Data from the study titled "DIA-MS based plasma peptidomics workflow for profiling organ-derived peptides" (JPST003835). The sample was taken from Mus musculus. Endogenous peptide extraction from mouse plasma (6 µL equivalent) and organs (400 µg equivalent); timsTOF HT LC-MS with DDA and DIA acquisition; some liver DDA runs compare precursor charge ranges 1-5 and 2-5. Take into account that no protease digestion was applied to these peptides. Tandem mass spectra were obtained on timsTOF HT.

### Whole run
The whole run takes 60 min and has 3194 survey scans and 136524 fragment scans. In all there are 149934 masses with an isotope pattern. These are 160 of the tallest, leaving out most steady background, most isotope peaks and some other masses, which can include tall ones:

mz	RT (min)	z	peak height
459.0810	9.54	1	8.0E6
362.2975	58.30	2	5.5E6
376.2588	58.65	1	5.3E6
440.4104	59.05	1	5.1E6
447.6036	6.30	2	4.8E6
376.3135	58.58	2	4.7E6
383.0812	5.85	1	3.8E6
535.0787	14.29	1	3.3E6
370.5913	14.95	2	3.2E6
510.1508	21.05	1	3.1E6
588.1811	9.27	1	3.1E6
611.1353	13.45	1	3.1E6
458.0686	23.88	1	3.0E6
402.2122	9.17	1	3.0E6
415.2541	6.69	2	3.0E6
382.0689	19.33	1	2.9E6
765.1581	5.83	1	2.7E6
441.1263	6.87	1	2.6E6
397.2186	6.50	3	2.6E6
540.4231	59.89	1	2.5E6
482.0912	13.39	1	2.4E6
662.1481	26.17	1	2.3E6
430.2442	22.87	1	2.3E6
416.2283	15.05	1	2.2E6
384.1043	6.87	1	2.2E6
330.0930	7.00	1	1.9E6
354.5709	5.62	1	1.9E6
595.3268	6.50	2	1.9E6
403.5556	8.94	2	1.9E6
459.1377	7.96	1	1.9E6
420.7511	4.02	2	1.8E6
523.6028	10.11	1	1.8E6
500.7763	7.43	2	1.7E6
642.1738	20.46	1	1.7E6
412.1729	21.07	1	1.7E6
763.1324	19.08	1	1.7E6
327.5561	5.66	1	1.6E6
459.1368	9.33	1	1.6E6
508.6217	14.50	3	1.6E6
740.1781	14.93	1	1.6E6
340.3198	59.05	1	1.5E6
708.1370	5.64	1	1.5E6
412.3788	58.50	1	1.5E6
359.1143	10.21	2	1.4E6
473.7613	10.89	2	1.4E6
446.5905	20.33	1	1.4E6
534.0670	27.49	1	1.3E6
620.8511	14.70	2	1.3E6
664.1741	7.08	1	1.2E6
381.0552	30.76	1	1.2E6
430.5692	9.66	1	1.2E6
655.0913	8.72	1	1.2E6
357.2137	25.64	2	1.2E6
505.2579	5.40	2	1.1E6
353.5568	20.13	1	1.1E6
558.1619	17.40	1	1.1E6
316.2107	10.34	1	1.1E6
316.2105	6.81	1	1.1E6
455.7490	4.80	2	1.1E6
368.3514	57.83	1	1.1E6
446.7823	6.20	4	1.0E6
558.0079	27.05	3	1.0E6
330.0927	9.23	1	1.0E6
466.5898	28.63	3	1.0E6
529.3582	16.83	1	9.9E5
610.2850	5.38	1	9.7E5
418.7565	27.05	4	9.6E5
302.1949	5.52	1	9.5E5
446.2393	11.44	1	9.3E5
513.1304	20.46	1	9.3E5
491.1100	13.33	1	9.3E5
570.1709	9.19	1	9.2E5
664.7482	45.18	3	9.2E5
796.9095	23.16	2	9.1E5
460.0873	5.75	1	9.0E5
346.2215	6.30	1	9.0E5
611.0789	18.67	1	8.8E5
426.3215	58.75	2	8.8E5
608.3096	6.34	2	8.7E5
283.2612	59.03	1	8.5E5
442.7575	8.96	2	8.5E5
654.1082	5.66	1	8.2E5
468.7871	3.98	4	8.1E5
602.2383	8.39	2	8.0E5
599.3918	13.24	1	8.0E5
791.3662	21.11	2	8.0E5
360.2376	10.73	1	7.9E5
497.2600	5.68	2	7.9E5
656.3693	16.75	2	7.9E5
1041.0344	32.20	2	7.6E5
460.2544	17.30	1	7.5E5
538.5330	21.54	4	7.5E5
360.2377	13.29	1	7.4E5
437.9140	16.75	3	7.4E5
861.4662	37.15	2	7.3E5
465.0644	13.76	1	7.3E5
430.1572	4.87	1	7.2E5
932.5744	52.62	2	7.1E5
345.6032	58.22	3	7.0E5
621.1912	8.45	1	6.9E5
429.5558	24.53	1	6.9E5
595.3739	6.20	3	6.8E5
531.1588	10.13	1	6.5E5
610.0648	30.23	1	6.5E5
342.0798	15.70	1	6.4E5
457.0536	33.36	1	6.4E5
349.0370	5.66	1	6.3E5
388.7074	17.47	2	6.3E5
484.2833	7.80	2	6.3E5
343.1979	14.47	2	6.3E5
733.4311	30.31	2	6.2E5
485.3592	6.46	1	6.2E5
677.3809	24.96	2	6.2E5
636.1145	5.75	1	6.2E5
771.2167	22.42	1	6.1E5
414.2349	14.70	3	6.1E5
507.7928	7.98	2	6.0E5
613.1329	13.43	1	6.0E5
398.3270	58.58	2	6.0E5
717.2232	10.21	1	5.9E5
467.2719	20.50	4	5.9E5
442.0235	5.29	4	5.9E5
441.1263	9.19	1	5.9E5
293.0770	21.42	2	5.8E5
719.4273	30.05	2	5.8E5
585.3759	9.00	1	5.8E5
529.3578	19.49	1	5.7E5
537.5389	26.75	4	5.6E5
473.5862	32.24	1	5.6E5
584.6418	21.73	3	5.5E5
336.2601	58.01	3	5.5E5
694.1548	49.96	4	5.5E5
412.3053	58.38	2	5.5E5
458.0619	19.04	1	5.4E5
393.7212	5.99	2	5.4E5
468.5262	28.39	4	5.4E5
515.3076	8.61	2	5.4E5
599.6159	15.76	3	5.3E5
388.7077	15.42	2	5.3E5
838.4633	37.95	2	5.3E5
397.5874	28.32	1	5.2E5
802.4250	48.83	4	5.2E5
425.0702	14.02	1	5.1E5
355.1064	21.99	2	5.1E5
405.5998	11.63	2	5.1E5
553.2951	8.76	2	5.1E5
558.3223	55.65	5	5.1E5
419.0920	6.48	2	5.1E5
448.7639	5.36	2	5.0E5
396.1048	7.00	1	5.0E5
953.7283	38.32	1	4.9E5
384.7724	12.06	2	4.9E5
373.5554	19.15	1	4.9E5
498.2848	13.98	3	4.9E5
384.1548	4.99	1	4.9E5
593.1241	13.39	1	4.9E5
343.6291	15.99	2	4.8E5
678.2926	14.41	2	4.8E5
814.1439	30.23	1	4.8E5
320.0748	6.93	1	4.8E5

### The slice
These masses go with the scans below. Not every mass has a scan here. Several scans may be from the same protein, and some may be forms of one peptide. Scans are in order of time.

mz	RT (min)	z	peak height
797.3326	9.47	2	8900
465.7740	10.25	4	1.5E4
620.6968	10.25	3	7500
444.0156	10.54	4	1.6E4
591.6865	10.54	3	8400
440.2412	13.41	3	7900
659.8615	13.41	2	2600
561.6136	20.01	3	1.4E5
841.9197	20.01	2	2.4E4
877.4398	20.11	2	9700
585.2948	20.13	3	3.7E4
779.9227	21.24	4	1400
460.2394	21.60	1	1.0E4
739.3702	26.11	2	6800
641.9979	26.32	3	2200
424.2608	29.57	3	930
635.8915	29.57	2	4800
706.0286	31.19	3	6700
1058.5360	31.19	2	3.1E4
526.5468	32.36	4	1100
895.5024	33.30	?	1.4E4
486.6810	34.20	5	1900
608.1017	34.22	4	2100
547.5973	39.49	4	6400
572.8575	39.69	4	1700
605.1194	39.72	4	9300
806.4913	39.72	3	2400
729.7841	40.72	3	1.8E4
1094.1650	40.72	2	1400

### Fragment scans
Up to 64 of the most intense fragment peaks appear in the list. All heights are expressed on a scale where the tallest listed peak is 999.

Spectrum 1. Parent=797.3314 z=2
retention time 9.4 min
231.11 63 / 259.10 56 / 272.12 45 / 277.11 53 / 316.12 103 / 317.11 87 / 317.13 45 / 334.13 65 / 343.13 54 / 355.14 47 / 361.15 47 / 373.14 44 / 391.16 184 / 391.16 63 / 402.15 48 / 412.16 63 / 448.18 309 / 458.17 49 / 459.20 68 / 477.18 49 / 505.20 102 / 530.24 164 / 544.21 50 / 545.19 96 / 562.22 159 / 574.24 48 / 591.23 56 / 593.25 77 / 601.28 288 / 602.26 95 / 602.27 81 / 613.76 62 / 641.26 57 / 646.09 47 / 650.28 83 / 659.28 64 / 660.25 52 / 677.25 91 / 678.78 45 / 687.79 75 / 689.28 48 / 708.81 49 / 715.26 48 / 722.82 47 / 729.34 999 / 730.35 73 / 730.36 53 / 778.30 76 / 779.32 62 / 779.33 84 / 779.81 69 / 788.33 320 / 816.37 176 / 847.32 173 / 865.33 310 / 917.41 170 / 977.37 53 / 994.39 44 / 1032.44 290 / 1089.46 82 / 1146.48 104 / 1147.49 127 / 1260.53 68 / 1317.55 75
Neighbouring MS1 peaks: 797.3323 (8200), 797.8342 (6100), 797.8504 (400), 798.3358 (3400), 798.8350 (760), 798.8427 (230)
ID: [Acetyl]-MERAAQSTDGGGGGGSN - 99%
Matched peaks: b6 = 729.34, precursor-H2O++ = 788.33, y11 = 865.33, y6 = 448.18, b9 = 1032.44, b5 = 601.28, y5 = 391.16, b7 = 816.37, y11-H2O = 847.32, b8 = 917.41, b4 = 530.24, y8 = 562.22, b11 isotope = 1147.49, b11 = 1146.48, y4-H2O = 316.12, y7 = 505.20, y8-NH3 = 545.19, b12++ = 602.26, y9 = 677.25, y4-NH3 = 317.11, b14-H2O++ = 650.28, b10 = 1089.46, b12-H2O++ = 593.25, y10 = 778.30, b15++ = 687.79, b14 = 1317.55, b3 = 459.20, b13 = 1260.53, y4 = 334.13, b14++ = 659.28, y3-H2O = 259.10, y3 = 277.11, y8-H2O = 544.21, b15-H2O++ = 678.78, y5-H2O = 373.14

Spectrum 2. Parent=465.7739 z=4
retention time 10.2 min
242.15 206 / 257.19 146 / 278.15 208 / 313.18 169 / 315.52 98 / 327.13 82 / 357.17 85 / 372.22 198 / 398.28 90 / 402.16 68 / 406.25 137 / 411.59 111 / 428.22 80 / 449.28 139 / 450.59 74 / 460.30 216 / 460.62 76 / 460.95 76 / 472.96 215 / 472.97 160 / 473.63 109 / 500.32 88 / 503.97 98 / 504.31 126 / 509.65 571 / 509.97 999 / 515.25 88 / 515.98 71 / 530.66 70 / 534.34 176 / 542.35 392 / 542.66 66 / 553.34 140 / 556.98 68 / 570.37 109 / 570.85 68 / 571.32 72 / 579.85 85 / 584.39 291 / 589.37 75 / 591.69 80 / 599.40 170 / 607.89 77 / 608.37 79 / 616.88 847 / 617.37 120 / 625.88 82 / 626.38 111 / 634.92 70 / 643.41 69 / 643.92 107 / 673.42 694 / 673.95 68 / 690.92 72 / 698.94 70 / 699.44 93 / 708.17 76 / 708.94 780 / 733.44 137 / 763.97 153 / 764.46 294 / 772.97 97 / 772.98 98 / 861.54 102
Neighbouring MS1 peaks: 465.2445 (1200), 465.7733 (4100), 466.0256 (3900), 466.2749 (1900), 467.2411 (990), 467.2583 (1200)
ID: SDLQALGSKVKAQKKKM - 99%
Matched peaks: y11++ = 616.88, y13++ = 708.94, y12++ = 673.42, y14-NH3++ = 764.46, y13+++ = 472.96, y2 = 278.15, internal-LQ = 242.15, internal-GSKV = 372.22, y4 = 534.34, y14-H2O++ = 763.97, y15+++ = 553.34, y12+++ = 449.28, y3 = 406.25, y6 = 733.44, y11+++ = 411.59, y7 = 861.54, y14++ = 772.97, b5 = 515.25, y10-NH3++ = 579.85, internal-DLQA = 428.22, y16+++ = 591.69, y11-NH3++ = 608.37

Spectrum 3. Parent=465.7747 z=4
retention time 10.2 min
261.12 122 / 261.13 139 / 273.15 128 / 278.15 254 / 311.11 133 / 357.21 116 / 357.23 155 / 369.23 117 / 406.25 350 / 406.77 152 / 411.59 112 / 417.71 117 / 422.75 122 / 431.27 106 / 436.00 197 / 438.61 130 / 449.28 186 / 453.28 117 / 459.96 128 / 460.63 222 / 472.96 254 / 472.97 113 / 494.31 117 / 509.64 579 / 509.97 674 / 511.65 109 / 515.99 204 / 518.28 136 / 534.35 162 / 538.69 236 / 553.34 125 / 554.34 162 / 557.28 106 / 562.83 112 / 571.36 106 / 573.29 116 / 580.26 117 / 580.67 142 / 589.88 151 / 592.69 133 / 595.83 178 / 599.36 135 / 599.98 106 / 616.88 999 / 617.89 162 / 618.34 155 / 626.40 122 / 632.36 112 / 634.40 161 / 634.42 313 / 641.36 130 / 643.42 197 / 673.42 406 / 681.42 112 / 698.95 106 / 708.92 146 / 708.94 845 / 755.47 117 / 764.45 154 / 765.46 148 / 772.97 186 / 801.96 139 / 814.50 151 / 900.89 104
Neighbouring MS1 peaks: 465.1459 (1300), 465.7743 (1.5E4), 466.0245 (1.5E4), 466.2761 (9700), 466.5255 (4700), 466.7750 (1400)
The same precursor as scan 2 and at about the same time. Shared peaks include that scan's y11++, y11+++, y12++, y12+++, y13++, y13+++, y14++ and y15+++.
ID: SDLQALGSKVKAQKKKM - 99%
Matched peaks: y11++ = 616.88, y13++ = 708.94, y12++ = 673.42, y3 = 406.25, y2 = 278.15, y13+++ = 472.96, y12+++ = 449.28, y14++ = 772.97, y4 = 534.35, y14-NH3++ = 764.45, y15+++ = 553.34, y2-NH3 = 261.12, y7-NH3++ = 422.75, y11+++ = 411.59, y7++ = 431.27

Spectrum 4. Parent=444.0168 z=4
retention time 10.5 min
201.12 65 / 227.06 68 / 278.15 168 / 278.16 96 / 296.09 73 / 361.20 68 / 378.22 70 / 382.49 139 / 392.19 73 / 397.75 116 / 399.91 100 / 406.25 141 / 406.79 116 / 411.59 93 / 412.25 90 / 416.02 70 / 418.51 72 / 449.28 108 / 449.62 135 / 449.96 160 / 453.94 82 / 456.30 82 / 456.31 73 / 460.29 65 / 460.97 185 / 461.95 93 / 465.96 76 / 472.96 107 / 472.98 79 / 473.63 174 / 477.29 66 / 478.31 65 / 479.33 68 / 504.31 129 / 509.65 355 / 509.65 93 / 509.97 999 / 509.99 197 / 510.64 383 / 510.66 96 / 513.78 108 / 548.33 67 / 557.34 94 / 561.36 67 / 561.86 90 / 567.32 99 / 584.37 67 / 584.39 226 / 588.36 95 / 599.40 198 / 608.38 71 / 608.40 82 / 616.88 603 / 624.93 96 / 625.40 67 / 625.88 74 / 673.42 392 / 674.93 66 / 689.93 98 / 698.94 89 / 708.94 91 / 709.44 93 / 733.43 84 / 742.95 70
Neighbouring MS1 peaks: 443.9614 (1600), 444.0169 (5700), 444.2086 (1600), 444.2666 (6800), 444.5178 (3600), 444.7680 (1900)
Against scan 2, the neutral mass is about 87.03 Da lighter. Recurring here: scan 2's y3, y6, y11++, y11+++, y12++, y12+++, y13++ and y13+++.
ID: DLQALGSKVKAQKKKM - 90%
Matched peaks: y11++ = 616.88, y12++ = 673.42, y2 = 278.15, y3 = 406.25, y12+++ isotope = 449.62, y12+++ = 449.28, y13+++ = 472.96, y11+++ = 411.59, y13++ isotope = 709.44, y13++ = 708.94, y6 = 733.43, internal-KAQK = 456.30, a2 = 201.12

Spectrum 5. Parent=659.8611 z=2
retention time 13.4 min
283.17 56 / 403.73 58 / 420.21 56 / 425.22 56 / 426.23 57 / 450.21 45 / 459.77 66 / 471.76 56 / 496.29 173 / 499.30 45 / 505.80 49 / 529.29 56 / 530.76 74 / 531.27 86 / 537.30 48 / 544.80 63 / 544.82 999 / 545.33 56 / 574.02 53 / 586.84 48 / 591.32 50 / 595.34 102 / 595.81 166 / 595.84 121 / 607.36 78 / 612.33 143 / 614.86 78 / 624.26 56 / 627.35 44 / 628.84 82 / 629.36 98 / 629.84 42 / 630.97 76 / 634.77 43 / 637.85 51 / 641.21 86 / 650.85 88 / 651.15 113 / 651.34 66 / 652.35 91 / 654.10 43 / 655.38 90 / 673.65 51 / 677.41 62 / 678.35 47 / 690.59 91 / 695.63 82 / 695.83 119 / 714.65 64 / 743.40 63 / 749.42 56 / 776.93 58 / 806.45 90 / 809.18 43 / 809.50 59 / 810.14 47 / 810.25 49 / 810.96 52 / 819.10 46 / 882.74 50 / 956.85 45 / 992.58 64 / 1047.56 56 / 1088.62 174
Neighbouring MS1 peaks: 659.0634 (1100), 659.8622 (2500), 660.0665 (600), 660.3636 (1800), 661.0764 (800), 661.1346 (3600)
ID: [Acetyl]-STPGKENFRLK - 99%
Matched peaks: y9++ = 544.82, y9 = 1088.62, y8++ = 496.29, y10++ isotope = 595.84, y10++ = 595.34, y6 = 806.45, precursor-H2O++ = 650.85, precursor-NH3++ = 651.34, y5 = 677.41, y6++ = 403.73

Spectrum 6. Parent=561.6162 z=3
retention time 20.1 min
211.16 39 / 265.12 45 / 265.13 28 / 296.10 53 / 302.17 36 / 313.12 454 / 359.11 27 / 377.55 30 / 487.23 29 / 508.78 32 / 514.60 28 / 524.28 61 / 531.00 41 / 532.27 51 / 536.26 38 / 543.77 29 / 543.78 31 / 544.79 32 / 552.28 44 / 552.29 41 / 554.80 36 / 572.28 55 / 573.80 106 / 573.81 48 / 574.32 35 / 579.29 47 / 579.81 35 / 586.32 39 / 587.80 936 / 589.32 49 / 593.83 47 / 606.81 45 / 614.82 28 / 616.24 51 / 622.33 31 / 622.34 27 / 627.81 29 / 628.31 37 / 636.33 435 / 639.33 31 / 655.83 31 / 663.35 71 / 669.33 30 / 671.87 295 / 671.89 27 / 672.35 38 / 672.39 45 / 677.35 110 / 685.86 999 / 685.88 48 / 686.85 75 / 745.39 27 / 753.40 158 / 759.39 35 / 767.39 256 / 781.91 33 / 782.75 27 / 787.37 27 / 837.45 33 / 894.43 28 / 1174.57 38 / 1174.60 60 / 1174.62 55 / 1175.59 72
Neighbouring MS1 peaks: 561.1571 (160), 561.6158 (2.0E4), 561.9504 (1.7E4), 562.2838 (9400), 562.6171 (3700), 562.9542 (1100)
ID: KGNYAERVGAGAPVYM - 90%
Matched peaks: b14++ = 685.86, b12++ = 587.80, y2 = 313.12, b13++ = 636.33, b15++ = 767.39, b14-NH3++ = 677.35, b12 = 1174.60, b12-NH3++ = 579.29, b11++ = 552.28, b13-NH3++ isotope = 628.31, b11-NH3++ = 543.77, b13-NH3++ = 627.81

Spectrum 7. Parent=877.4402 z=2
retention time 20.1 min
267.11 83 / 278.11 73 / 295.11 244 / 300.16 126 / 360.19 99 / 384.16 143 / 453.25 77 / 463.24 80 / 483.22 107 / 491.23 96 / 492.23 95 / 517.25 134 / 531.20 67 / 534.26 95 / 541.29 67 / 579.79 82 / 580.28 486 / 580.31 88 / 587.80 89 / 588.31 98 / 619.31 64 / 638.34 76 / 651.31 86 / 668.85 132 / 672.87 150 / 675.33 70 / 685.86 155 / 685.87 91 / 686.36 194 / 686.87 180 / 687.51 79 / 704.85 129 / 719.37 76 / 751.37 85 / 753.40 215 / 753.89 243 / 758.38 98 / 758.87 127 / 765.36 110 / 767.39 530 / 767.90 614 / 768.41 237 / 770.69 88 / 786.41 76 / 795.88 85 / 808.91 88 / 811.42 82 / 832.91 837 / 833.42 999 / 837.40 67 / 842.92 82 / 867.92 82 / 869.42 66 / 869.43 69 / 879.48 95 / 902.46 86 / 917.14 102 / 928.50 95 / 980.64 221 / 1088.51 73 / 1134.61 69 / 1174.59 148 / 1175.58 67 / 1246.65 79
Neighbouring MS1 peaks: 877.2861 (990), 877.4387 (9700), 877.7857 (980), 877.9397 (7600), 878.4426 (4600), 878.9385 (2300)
Relative to scan 6, the neutral mass is about 71.04 Da heavier. Shared peaks include that scan's b12, b12++, b14++ and b15++. Shifted by that mass: that scan's y2 to 384.16 (y3 here).
ID: KGNYAERVGAGAPVYMA - 99%
Matched peaks: b16++ isotope = 833.42, b16++ = 832.91, b15++ isotope = 767.90, b15++ = 767.39, y5 = 580.28, b14++ isotope = 686.36, b14++ = 685.86, b12 = 1174.59, y3 = 384.16, b15-NH3++ = 758.87, b3 = 300.16, y4 = 483.22, internal-PVY = 360.19, b12++ isotope = 588.31, b15-H2O++ = 758.38, internal-PVYM = 491.23, b5 = 534.26, b12++ = 587.80, y6 = 651.31, b4 = 463.24

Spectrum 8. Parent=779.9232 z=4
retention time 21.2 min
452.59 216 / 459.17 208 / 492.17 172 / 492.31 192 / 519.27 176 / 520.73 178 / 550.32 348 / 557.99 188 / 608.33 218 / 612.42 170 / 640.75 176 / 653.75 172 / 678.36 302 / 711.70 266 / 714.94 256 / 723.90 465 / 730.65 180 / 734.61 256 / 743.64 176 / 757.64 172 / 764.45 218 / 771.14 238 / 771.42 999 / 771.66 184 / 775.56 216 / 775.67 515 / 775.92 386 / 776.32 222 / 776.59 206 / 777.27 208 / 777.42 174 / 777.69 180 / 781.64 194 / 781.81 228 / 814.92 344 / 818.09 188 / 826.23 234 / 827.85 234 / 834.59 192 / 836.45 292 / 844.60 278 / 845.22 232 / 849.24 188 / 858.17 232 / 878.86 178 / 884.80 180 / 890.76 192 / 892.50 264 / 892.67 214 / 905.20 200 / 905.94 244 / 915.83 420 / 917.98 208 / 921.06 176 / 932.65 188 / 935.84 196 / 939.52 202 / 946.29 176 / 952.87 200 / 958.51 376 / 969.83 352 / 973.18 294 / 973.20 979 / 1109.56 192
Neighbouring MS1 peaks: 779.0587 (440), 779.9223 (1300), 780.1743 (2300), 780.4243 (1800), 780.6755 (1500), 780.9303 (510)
ID: unassigned

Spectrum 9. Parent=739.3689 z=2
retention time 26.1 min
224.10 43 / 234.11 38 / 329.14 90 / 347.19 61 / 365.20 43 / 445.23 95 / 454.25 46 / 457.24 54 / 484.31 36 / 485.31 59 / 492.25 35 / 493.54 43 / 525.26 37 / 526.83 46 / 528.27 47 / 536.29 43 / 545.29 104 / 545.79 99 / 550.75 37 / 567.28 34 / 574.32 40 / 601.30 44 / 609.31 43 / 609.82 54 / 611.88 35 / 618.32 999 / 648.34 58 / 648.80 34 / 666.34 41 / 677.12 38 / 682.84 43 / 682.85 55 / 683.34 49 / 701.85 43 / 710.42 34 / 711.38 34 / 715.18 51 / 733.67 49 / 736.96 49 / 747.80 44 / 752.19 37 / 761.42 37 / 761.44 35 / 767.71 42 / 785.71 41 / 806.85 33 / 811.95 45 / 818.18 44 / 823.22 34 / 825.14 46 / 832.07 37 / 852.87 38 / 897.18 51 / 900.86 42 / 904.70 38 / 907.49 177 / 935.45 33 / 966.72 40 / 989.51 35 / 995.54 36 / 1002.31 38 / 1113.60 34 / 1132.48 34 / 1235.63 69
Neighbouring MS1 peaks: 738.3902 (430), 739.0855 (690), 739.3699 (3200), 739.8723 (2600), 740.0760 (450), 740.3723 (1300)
ID: [Acetyl]-AEPSGSPVHVQLSQ - 99%
Matched peaks: y12++ = 618.32, y8 = 907.49, internal-PSGS = 329.14, y12 = 1235.63, y3 = 347.19, y12-NH3++ = 609.82, y4-H2O = 457.24, y13++ isotope = 683.34, y8++ = 454.25, y12-H2O++ = 609.31, y13++ = 682.84, b13++ = 666.34, y5 = 574.32, y2 = 234.11, internal-PSGSPV = 525.26, y6 = 711.38

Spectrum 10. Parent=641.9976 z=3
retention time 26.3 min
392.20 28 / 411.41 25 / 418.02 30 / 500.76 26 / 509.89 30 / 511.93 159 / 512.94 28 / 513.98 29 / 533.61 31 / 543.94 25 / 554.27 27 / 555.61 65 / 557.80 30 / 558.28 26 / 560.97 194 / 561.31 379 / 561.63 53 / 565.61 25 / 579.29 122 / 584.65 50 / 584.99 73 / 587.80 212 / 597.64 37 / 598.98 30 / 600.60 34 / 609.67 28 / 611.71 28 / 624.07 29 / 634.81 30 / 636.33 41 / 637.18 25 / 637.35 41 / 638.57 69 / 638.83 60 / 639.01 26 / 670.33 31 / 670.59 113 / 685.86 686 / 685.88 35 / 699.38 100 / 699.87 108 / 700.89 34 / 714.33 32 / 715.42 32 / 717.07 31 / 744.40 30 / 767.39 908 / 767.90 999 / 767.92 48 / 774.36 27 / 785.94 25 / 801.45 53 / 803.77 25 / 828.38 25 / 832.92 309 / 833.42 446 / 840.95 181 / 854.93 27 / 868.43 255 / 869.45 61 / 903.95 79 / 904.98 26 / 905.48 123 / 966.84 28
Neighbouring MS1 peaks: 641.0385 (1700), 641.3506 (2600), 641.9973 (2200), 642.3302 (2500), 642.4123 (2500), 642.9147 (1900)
Relative to scan 7, the neutral mass is about 170.11 Da heavier. The peaks in common include that scan's b12++, b14++, b15++ and b16++. Shifted by that mass: that scan's y3 to 554.27 (y5 here).
ID: KGNYAERVGAGAPVYMAAV - 90%
Matched peaks: b15++ isotope = 767.90, b15++ = 767.39, b14++ = 685.86, b16++ isotope = 833.42, b16++ = 832.92, b17++ = 868.43, b12++ = 587.80, b12-NH3++ = 579.29, b18++ = 903.95, b13++ = 636.33, y5 = 554.27

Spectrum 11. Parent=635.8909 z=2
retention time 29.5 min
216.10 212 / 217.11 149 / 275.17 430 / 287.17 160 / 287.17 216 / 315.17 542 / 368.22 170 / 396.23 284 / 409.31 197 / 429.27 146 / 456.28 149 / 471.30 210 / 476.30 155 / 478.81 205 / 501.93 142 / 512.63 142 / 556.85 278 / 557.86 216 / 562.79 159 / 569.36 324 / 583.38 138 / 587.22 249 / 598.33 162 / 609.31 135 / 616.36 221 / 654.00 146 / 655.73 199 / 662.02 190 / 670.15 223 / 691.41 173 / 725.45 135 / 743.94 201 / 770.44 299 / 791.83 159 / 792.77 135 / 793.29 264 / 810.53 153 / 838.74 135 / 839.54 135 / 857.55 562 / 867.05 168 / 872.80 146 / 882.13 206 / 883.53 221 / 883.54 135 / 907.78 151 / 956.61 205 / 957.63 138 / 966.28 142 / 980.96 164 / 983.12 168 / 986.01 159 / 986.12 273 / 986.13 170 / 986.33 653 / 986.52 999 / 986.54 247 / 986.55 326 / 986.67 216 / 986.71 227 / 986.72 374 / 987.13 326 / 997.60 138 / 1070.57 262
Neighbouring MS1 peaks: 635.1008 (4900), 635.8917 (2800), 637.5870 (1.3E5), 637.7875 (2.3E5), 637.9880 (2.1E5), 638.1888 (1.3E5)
ID: SAGVVLKDLLKQ - 99%
Matched peaks: y7 = 857.55, b4 = 315.17, y2 = 275.17, b8 = 770.44, b5-H2O = 396.23, y10++ = 556.85, y5 = 616.36, b9 = 883.53, a4 = 287.17, b3 = 216.10, y8++ = 478.81, y8 = 956.61, internal-VLKD = 456.28, y7++ = 429.27, y11-H2O++ = 583.38, y7-H2O = 839.54

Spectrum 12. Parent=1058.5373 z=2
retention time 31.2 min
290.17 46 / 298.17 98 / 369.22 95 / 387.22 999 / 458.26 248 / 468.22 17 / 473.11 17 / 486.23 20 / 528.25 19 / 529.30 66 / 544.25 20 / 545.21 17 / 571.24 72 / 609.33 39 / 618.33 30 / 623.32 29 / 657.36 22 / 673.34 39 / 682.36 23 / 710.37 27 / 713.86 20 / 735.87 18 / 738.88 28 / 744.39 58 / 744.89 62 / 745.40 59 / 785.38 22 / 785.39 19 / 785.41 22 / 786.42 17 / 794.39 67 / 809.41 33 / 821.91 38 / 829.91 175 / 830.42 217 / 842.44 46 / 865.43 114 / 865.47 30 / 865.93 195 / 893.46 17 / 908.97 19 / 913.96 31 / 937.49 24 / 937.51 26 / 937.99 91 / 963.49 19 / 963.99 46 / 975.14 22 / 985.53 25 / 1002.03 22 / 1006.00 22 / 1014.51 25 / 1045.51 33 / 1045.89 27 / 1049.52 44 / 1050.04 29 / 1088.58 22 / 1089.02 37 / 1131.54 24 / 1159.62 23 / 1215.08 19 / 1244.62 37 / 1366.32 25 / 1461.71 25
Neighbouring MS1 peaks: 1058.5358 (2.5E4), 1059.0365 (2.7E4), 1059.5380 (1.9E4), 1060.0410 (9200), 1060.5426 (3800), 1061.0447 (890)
Relative to scan 9, the neutral mass is about 638.34 Da heavier. Moved by the same mass, divided by the ion's charge: that scan's y3 to 985.53 (y10 here), y12++ to 937.49 (y19++ here), y13++ to 1002.03 (y20++ here).
ID: [Acetyl]-AEPSGSPVHVQLSQQAAPVTA - 99%
Matched peaks: y4 = 387.22, y5 = 458.26, b16++ isotope = 830.42, b17++ isotope = 865.93, b16++ = 829.91, b17++ = 865.43, internal-PVT = 298.17, y4-H2O = 369.22, b6 = 571.24, b15++ = 794.39, y6 = 529.30, y3 = 290.17, precursor-H2O++ = 1049.52, b12 = 1244.62, b18++ = 913.96, precursor-NH3++ = 1050.04, y10 = 985.53, b11 = 1131.54, y19++ = 937.49, y7 = 657.36, y8 = 785.41, y20++ = 1002.03, b15-H2O++ = 785.39, b19++ = 963.49

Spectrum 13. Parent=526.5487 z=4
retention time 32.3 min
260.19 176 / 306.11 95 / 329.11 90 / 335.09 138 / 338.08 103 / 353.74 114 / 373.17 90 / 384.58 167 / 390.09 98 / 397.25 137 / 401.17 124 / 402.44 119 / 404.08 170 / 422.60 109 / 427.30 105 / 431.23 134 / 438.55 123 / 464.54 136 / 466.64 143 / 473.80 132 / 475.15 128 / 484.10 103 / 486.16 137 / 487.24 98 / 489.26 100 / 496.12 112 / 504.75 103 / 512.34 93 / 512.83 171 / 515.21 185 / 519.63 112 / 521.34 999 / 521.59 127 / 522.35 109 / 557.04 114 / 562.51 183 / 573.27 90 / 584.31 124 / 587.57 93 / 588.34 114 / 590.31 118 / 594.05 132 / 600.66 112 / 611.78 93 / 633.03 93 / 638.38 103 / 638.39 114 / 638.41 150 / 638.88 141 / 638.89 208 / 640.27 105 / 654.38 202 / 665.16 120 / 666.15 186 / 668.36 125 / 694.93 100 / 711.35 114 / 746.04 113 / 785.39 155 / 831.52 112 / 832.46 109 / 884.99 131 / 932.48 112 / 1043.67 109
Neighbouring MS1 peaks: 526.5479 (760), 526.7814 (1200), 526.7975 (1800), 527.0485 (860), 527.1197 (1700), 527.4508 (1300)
ID: VTVQDGDLSFPLESVKKLK - 90%
Matched peaks: y9++ = 521.34, y2 = 260.19, y9-NH3++ = 512.83, y11++ = 638.39, y7 = 831.52, y12++ = 694.93

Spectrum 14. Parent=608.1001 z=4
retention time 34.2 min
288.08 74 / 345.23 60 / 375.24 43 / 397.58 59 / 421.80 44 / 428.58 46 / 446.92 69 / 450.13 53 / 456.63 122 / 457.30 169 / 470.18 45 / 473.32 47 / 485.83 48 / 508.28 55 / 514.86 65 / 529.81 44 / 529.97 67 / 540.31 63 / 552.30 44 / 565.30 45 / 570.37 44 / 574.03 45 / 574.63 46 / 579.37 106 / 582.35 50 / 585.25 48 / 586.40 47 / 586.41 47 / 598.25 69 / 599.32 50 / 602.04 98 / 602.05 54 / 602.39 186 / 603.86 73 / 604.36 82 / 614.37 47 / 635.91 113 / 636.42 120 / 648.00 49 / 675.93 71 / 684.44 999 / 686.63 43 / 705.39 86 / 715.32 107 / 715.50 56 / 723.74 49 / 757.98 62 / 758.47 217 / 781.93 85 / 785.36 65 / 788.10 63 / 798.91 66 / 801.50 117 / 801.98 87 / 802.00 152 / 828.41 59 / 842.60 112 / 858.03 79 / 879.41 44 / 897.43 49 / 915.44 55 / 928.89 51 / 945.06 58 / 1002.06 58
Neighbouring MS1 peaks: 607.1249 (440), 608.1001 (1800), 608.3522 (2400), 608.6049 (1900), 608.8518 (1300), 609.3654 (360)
Relative to scan 13, the neutral mass is about 326.21 Da heavier. Moved by the same mass, divided by the ion's charge: scan 13's y2 to 586.40 (y5 here), y9++ to 684.44 (y12++ here), y11++ to 801.50 (y14++ here), y12++ to 858.03 (y15++ here).
ID: VTVQDGDLSFPLESVKKLKGLR - 90%
Matched peaks: y12++ = 684.44, y14++ isotope = 802.00, y12+++ = 456.63, y11++ isotope = 636.42, y14++ = 801.50, y11++ = 635.91, y7 = 842.60, b7 = 715.32, y10++ = 579.37, y15++ = 858.03, internal-DGD = 288.08, y12-NH3++ = 675.93, y13++ = 757.98, y3 = 345.23, b8 = 828.41, b9 = 915.44, b9-H2O = 897.43, y4 = 473.32, y5 = 586.40, y10-H2O++ = 570.37, y7++ = 421.80

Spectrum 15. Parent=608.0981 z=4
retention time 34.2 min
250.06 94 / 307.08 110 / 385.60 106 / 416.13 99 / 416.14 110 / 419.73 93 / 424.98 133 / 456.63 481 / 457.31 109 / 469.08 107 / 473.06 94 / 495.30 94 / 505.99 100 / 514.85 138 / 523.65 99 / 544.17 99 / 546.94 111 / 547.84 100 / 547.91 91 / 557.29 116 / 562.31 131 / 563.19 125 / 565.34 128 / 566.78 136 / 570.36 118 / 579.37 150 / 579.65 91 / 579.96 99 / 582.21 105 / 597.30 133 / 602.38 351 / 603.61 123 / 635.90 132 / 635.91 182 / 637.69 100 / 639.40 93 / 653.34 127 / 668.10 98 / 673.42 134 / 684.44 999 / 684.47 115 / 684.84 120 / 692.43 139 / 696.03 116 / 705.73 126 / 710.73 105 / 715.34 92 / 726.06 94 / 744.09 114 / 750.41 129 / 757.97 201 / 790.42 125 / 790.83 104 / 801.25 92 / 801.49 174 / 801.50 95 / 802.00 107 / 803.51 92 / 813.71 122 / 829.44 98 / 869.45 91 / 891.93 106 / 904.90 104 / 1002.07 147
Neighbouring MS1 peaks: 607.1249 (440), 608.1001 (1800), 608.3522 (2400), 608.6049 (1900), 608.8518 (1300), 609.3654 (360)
The same precursor as scan 14 and at about the same time. Recurring here: scan 14's y10++, y11++, y12++, y12+++, y13++ and y14++.
ID: VTVQDGDLSFPLESVKKLKGLR - 90%
Matched peaks: y12++ = 684.44, y12+++ = 456.63, y13++ = 757.97, y11++ = 635.91, y14++ = 801.49, y10++ = 579.37, y9++ = 514.85, internal-QDGD = 416.14, y19+++ = 710.73

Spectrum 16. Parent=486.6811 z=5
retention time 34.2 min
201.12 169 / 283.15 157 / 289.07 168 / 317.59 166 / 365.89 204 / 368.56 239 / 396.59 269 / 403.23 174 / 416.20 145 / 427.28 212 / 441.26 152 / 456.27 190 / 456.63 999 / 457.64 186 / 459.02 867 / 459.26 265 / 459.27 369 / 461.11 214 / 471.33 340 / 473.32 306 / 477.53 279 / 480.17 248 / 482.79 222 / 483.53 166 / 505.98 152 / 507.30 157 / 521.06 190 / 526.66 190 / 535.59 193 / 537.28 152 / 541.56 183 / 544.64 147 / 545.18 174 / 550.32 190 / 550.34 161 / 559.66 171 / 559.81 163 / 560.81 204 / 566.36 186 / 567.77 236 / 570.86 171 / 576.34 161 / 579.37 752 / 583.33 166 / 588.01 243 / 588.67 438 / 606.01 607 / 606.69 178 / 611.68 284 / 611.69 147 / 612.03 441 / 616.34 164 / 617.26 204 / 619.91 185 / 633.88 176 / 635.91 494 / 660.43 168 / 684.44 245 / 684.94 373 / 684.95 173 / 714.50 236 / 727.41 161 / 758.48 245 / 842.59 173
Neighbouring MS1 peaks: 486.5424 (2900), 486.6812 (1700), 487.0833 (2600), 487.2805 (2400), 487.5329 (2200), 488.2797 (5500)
Same neutral mass as scan 14, in a different charge state and at about the same time. Shared peaks include scan 14's y4, y7, y10++, y11++, y12++ and y12+++.
ID: VTVQDGDLSFPLESVKKLKGLR - 90%
Matched peaks: y12+++ = 456.63, y10++ = 579.37, y11++ = 635.91, y12++ isotope = 684.94, y8++ = 471.33, y4 = 473.32, y12++ = 684.44, y6 = 714.50, y7 = 842.59, y10-NH3++ = 570.86

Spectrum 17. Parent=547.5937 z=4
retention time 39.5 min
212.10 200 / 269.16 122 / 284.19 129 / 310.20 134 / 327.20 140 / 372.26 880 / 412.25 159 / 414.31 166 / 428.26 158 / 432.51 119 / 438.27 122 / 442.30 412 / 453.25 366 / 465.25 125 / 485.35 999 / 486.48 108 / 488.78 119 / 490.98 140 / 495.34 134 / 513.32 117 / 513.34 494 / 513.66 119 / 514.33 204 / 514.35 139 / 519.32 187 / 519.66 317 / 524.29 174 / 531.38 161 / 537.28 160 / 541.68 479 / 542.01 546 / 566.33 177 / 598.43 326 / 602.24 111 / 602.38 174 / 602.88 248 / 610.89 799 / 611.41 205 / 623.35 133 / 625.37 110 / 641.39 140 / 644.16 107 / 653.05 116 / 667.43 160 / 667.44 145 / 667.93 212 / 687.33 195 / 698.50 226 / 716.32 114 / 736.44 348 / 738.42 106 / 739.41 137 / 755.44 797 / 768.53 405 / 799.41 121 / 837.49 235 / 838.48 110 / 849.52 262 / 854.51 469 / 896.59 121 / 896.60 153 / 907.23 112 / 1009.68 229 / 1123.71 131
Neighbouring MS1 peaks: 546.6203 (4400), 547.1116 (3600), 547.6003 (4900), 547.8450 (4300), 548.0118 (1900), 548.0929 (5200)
ID: KVTIAQGGVLPNIQAVLLPKK - 99%
Matched peaks: y4 = 485.35, y3 = 372.26, y11++ = 610.89, b8 = 755.44, b5 = 513.34, b9 = 854.51, b4 = 442.30, y7 = 768.53, internal-PNIQ = 453.25, y5 = 598.43, y11-NH3++ isotope = 602.88, b9-NH3 = 837.49, y9 = 1009.68, y12++ isotope = 667.93, y11-NH3++ = 602.38, a4 = 414.31, y12++ = 667.43, internal-IQAV = 412.25, b6 = 641.39, internal-GGVL = 327.20, b5-H2O = 495.34, internal-PNIQAV = 623.35, y10 = 1123.71, internal-AVL = 284.19, internal-LPNI = 438.27, y8 = 896.59, b8-NH3 = 738.42

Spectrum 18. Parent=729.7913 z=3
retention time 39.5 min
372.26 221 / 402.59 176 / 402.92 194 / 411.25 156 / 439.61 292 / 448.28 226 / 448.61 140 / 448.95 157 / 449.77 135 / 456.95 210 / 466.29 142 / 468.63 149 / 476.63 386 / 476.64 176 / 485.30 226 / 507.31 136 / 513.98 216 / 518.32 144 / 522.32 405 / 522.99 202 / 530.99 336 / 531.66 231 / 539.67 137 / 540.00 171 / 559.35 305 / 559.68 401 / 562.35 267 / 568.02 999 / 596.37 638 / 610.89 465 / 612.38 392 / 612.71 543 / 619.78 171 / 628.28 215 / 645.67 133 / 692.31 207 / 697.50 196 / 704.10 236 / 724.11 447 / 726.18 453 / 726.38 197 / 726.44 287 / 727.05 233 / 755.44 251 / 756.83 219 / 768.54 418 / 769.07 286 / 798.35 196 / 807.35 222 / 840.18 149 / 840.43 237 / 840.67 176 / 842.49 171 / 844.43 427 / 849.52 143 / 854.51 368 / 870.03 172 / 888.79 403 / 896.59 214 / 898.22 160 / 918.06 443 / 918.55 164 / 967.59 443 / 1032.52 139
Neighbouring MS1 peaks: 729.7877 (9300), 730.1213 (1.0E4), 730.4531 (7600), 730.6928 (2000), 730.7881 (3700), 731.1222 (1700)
Same neutral mass as scan 17, at another charge and at about the same time. Recurring here: that scan's b8, b9, y3, y7, y8 and y11++.
ID: KVTIAQGGVLPNIQAVLLPKK - 90%
Matched peaks: y11++ = 610.89, precursor-NH3+++ = 724.11, b10 = 967.59, y7 = 768.54, b9 = 854.51, b8 = 755.44, y3 = 372.26, y8 = 896.59, y6 = 697.50

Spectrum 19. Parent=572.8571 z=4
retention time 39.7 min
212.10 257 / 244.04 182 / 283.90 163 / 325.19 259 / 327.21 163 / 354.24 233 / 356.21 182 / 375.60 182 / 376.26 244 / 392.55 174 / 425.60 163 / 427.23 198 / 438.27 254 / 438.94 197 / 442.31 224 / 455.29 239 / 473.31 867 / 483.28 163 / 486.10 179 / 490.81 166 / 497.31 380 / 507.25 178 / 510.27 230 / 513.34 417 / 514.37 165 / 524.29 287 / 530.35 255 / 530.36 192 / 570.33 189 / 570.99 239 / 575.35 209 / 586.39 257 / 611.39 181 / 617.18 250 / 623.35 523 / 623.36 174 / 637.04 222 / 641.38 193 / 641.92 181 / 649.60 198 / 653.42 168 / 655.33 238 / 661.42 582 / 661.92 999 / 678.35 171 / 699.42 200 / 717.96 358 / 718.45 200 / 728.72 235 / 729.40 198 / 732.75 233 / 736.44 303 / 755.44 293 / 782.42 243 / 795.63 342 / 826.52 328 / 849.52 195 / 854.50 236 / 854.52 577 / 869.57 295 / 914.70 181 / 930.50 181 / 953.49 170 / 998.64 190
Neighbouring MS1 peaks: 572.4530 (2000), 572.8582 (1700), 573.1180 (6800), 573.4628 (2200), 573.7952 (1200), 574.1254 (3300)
Compared with scan 18, this peptide measures about 101.05 Da heavier. The peaks in common include that scan's b8 and b9. Shifted by that mass, divided by the ion's charge: that scan's y3 to 473.31 (y4 here), y7 to 869.57 (y8 here), y11++ to 661.42 (y12++ here).
ID: KVTIAQGGVLPNIQAVLLPKKT - 90%
Matched peaks: y4 = 473.31, y12++ = 661.42, internal-PNIQAV = 623.35, b5 = 513.34, y13++ = 717.96, a9 = 826.52, y8 = 869.57, b8 = 755.44, internal-LPN = 325.19, y5 = 586.39, internal-LPNI = 438.27, y3 = 376.26, y4-H2O = 455.29, b9 = 854.50, b4 = 442.31, y9-NH3++ = 490.81

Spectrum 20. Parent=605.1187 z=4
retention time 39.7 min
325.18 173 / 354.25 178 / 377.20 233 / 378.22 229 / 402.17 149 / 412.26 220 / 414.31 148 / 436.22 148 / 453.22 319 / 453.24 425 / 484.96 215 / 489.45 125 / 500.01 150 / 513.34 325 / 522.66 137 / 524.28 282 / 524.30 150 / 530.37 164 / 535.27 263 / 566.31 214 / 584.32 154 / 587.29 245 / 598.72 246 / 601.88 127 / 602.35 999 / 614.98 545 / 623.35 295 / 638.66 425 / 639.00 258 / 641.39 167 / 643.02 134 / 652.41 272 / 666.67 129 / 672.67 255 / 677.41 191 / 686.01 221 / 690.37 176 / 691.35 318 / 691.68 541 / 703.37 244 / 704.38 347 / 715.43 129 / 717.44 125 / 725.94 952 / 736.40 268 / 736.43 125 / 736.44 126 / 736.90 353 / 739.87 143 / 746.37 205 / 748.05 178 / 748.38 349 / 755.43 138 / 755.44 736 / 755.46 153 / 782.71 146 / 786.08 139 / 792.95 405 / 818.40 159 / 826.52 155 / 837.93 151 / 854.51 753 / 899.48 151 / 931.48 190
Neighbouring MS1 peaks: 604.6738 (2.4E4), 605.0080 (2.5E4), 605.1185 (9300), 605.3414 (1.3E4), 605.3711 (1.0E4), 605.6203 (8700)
Compared with scan 19, the neutral mass is about 129.05 Da heavier. The peaks in common include scan 19's b5, b8 and b9. Moved by the same mass, divided by the ion's charge: scan 19's y4 to 602.35 (y5 here), y5 to 715.43 (y6 here), y12++ to 725.94 (y13++ here).
ID: KVTIAQGGVLPNIQAVLLPKKTE - 90%
Matched peaks: y5 = 602.35, y13++ = 725.94, b9 = 854.51, b8 = 755.44, b5 = 513.34, internal-PNIQAV = 623.35, internal-PNIQA = 524.28, y3 = 377.20, b8++ = 378.22, y12++ = 677.41, internal-PKK = 354.25, b6 = 641.39, a9 = 826.52, y6 = 715.43

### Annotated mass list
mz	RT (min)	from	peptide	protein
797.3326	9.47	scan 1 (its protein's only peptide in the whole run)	[Acetyl]-MERAAQSTDGGGGGGSN	Osbpl10 (rests on one peptide)
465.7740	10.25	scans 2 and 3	SDLQALGSKVKAQKKKM	Retsat
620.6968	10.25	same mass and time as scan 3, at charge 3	SDLQALGSKVKAQKKKM	Retsat
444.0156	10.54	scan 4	DLQALGSKVKAQKKKM	Retsat
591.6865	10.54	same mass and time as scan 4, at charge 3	DLQALGSKVKAQKKKM	Retsat
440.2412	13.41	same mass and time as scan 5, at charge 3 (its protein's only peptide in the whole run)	[Acetyl]-STPGKENFRLK	Kpna1 (rests on one peptide)
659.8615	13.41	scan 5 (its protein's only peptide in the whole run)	[Acetyl]-STPGKENFRLK	Kpna1 (rests on one peptide)
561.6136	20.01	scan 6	KGNYAERVGAGAPVYM	Hist2h2aa1 (or a close relative)
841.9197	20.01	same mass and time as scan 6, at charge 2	KGNYAERVGAGAPVYM	Hist2h2aa1 (or a close relative)
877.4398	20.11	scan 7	KGNYAERVGAGAPVYMA	Hist2h2aa1 (or a close relative)
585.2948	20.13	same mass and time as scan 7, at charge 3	KGNYAERVGAGAPVYMA	Hist2h2aa1 (or a close relative)
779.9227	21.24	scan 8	unlabelled	-
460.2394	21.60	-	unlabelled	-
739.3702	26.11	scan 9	[Acetyl]-AEPSGSPVHVQLSQ	Stk39
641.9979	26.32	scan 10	KGNYAERVGAGAPVYMAAV	Hist2h2aa1 (or a close relative)
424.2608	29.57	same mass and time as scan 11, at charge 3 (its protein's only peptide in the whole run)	SAGVVLKDLLKQ	Trip11 (rests on one peptide)
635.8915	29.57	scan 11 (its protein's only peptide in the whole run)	SAGVVLKDLLKQ	Trip11 (rests on one peptide)
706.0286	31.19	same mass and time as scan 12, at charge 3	[Acetyl]-AEPSGSPVHVQLSQQAAPVTA	Stk39
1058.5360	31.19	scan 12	[Acetyl]-AEPSGSPVHVQLSQQAAPVTA	Stk39
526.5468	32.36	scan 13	VTVQDGDLSFPLESVKKLK	Guca2a
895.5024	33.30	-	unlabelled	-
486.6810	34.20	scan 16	VTVQDGDLSFPLESVKKLKGLR	Guca2a
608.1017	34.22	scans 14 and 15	VTVQDGDLSFPLESVKKLKGLR	Guca2a
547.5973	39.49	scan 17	KVTIAQGGVLPNIQAVLLPKK	Hist2h2aa1 (or a close relative)
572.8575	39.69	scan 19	KVTIAQGGVLPNIQAVLLPKKT	Hist2h2aa1 (or a close relative)
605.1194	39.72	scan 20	KVTIAQGGVLPNIQAVLLPKKTE	Hist2h2aa1 (or a close relative)
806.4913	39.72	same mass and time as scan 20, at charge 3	KVTIAQGGVLPNIQAVLLPKKTE	Hist2h2aa1 (or a close relative)
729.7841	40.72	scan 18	KVTIAQGGVLPNIQAVLLPKK	Hist2h2aa1 (or a close relative)
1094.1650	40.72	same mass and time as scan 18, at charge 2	KVTIAQGGVLPNIQAVLLPKK	Hist2h2aa1 (or a close relative)

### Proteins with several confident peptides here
- Scans 2, 3 and 4: 2 peptides of All-trans-retinol 13,14-reductase (Retsat, Q64FW2). These scans cover residues 593-609 of its 609 residues.
- Scans 6, 7, 10, 17, 18, 19 and 20: 6 peptides of Histone H2A type 2-A (Hist2h2aa1, Q6GSS7). These scans cover residues 37-55 and 100-122 of its 130 residues. Each could also come from a close relative.
- Scans 9 and 12: 2 peptides of STE20/SPS1-related proline-alanine-rich protein kinase (Stk39, Q9Z1W9). These scans cover residues 2-22 of its 556 residues.
- Scans 13, 14, 15 and 16: 2 peptides of Guanylin (Guca2a, P33680). These scans cover residues 22-43 of its 116 residues.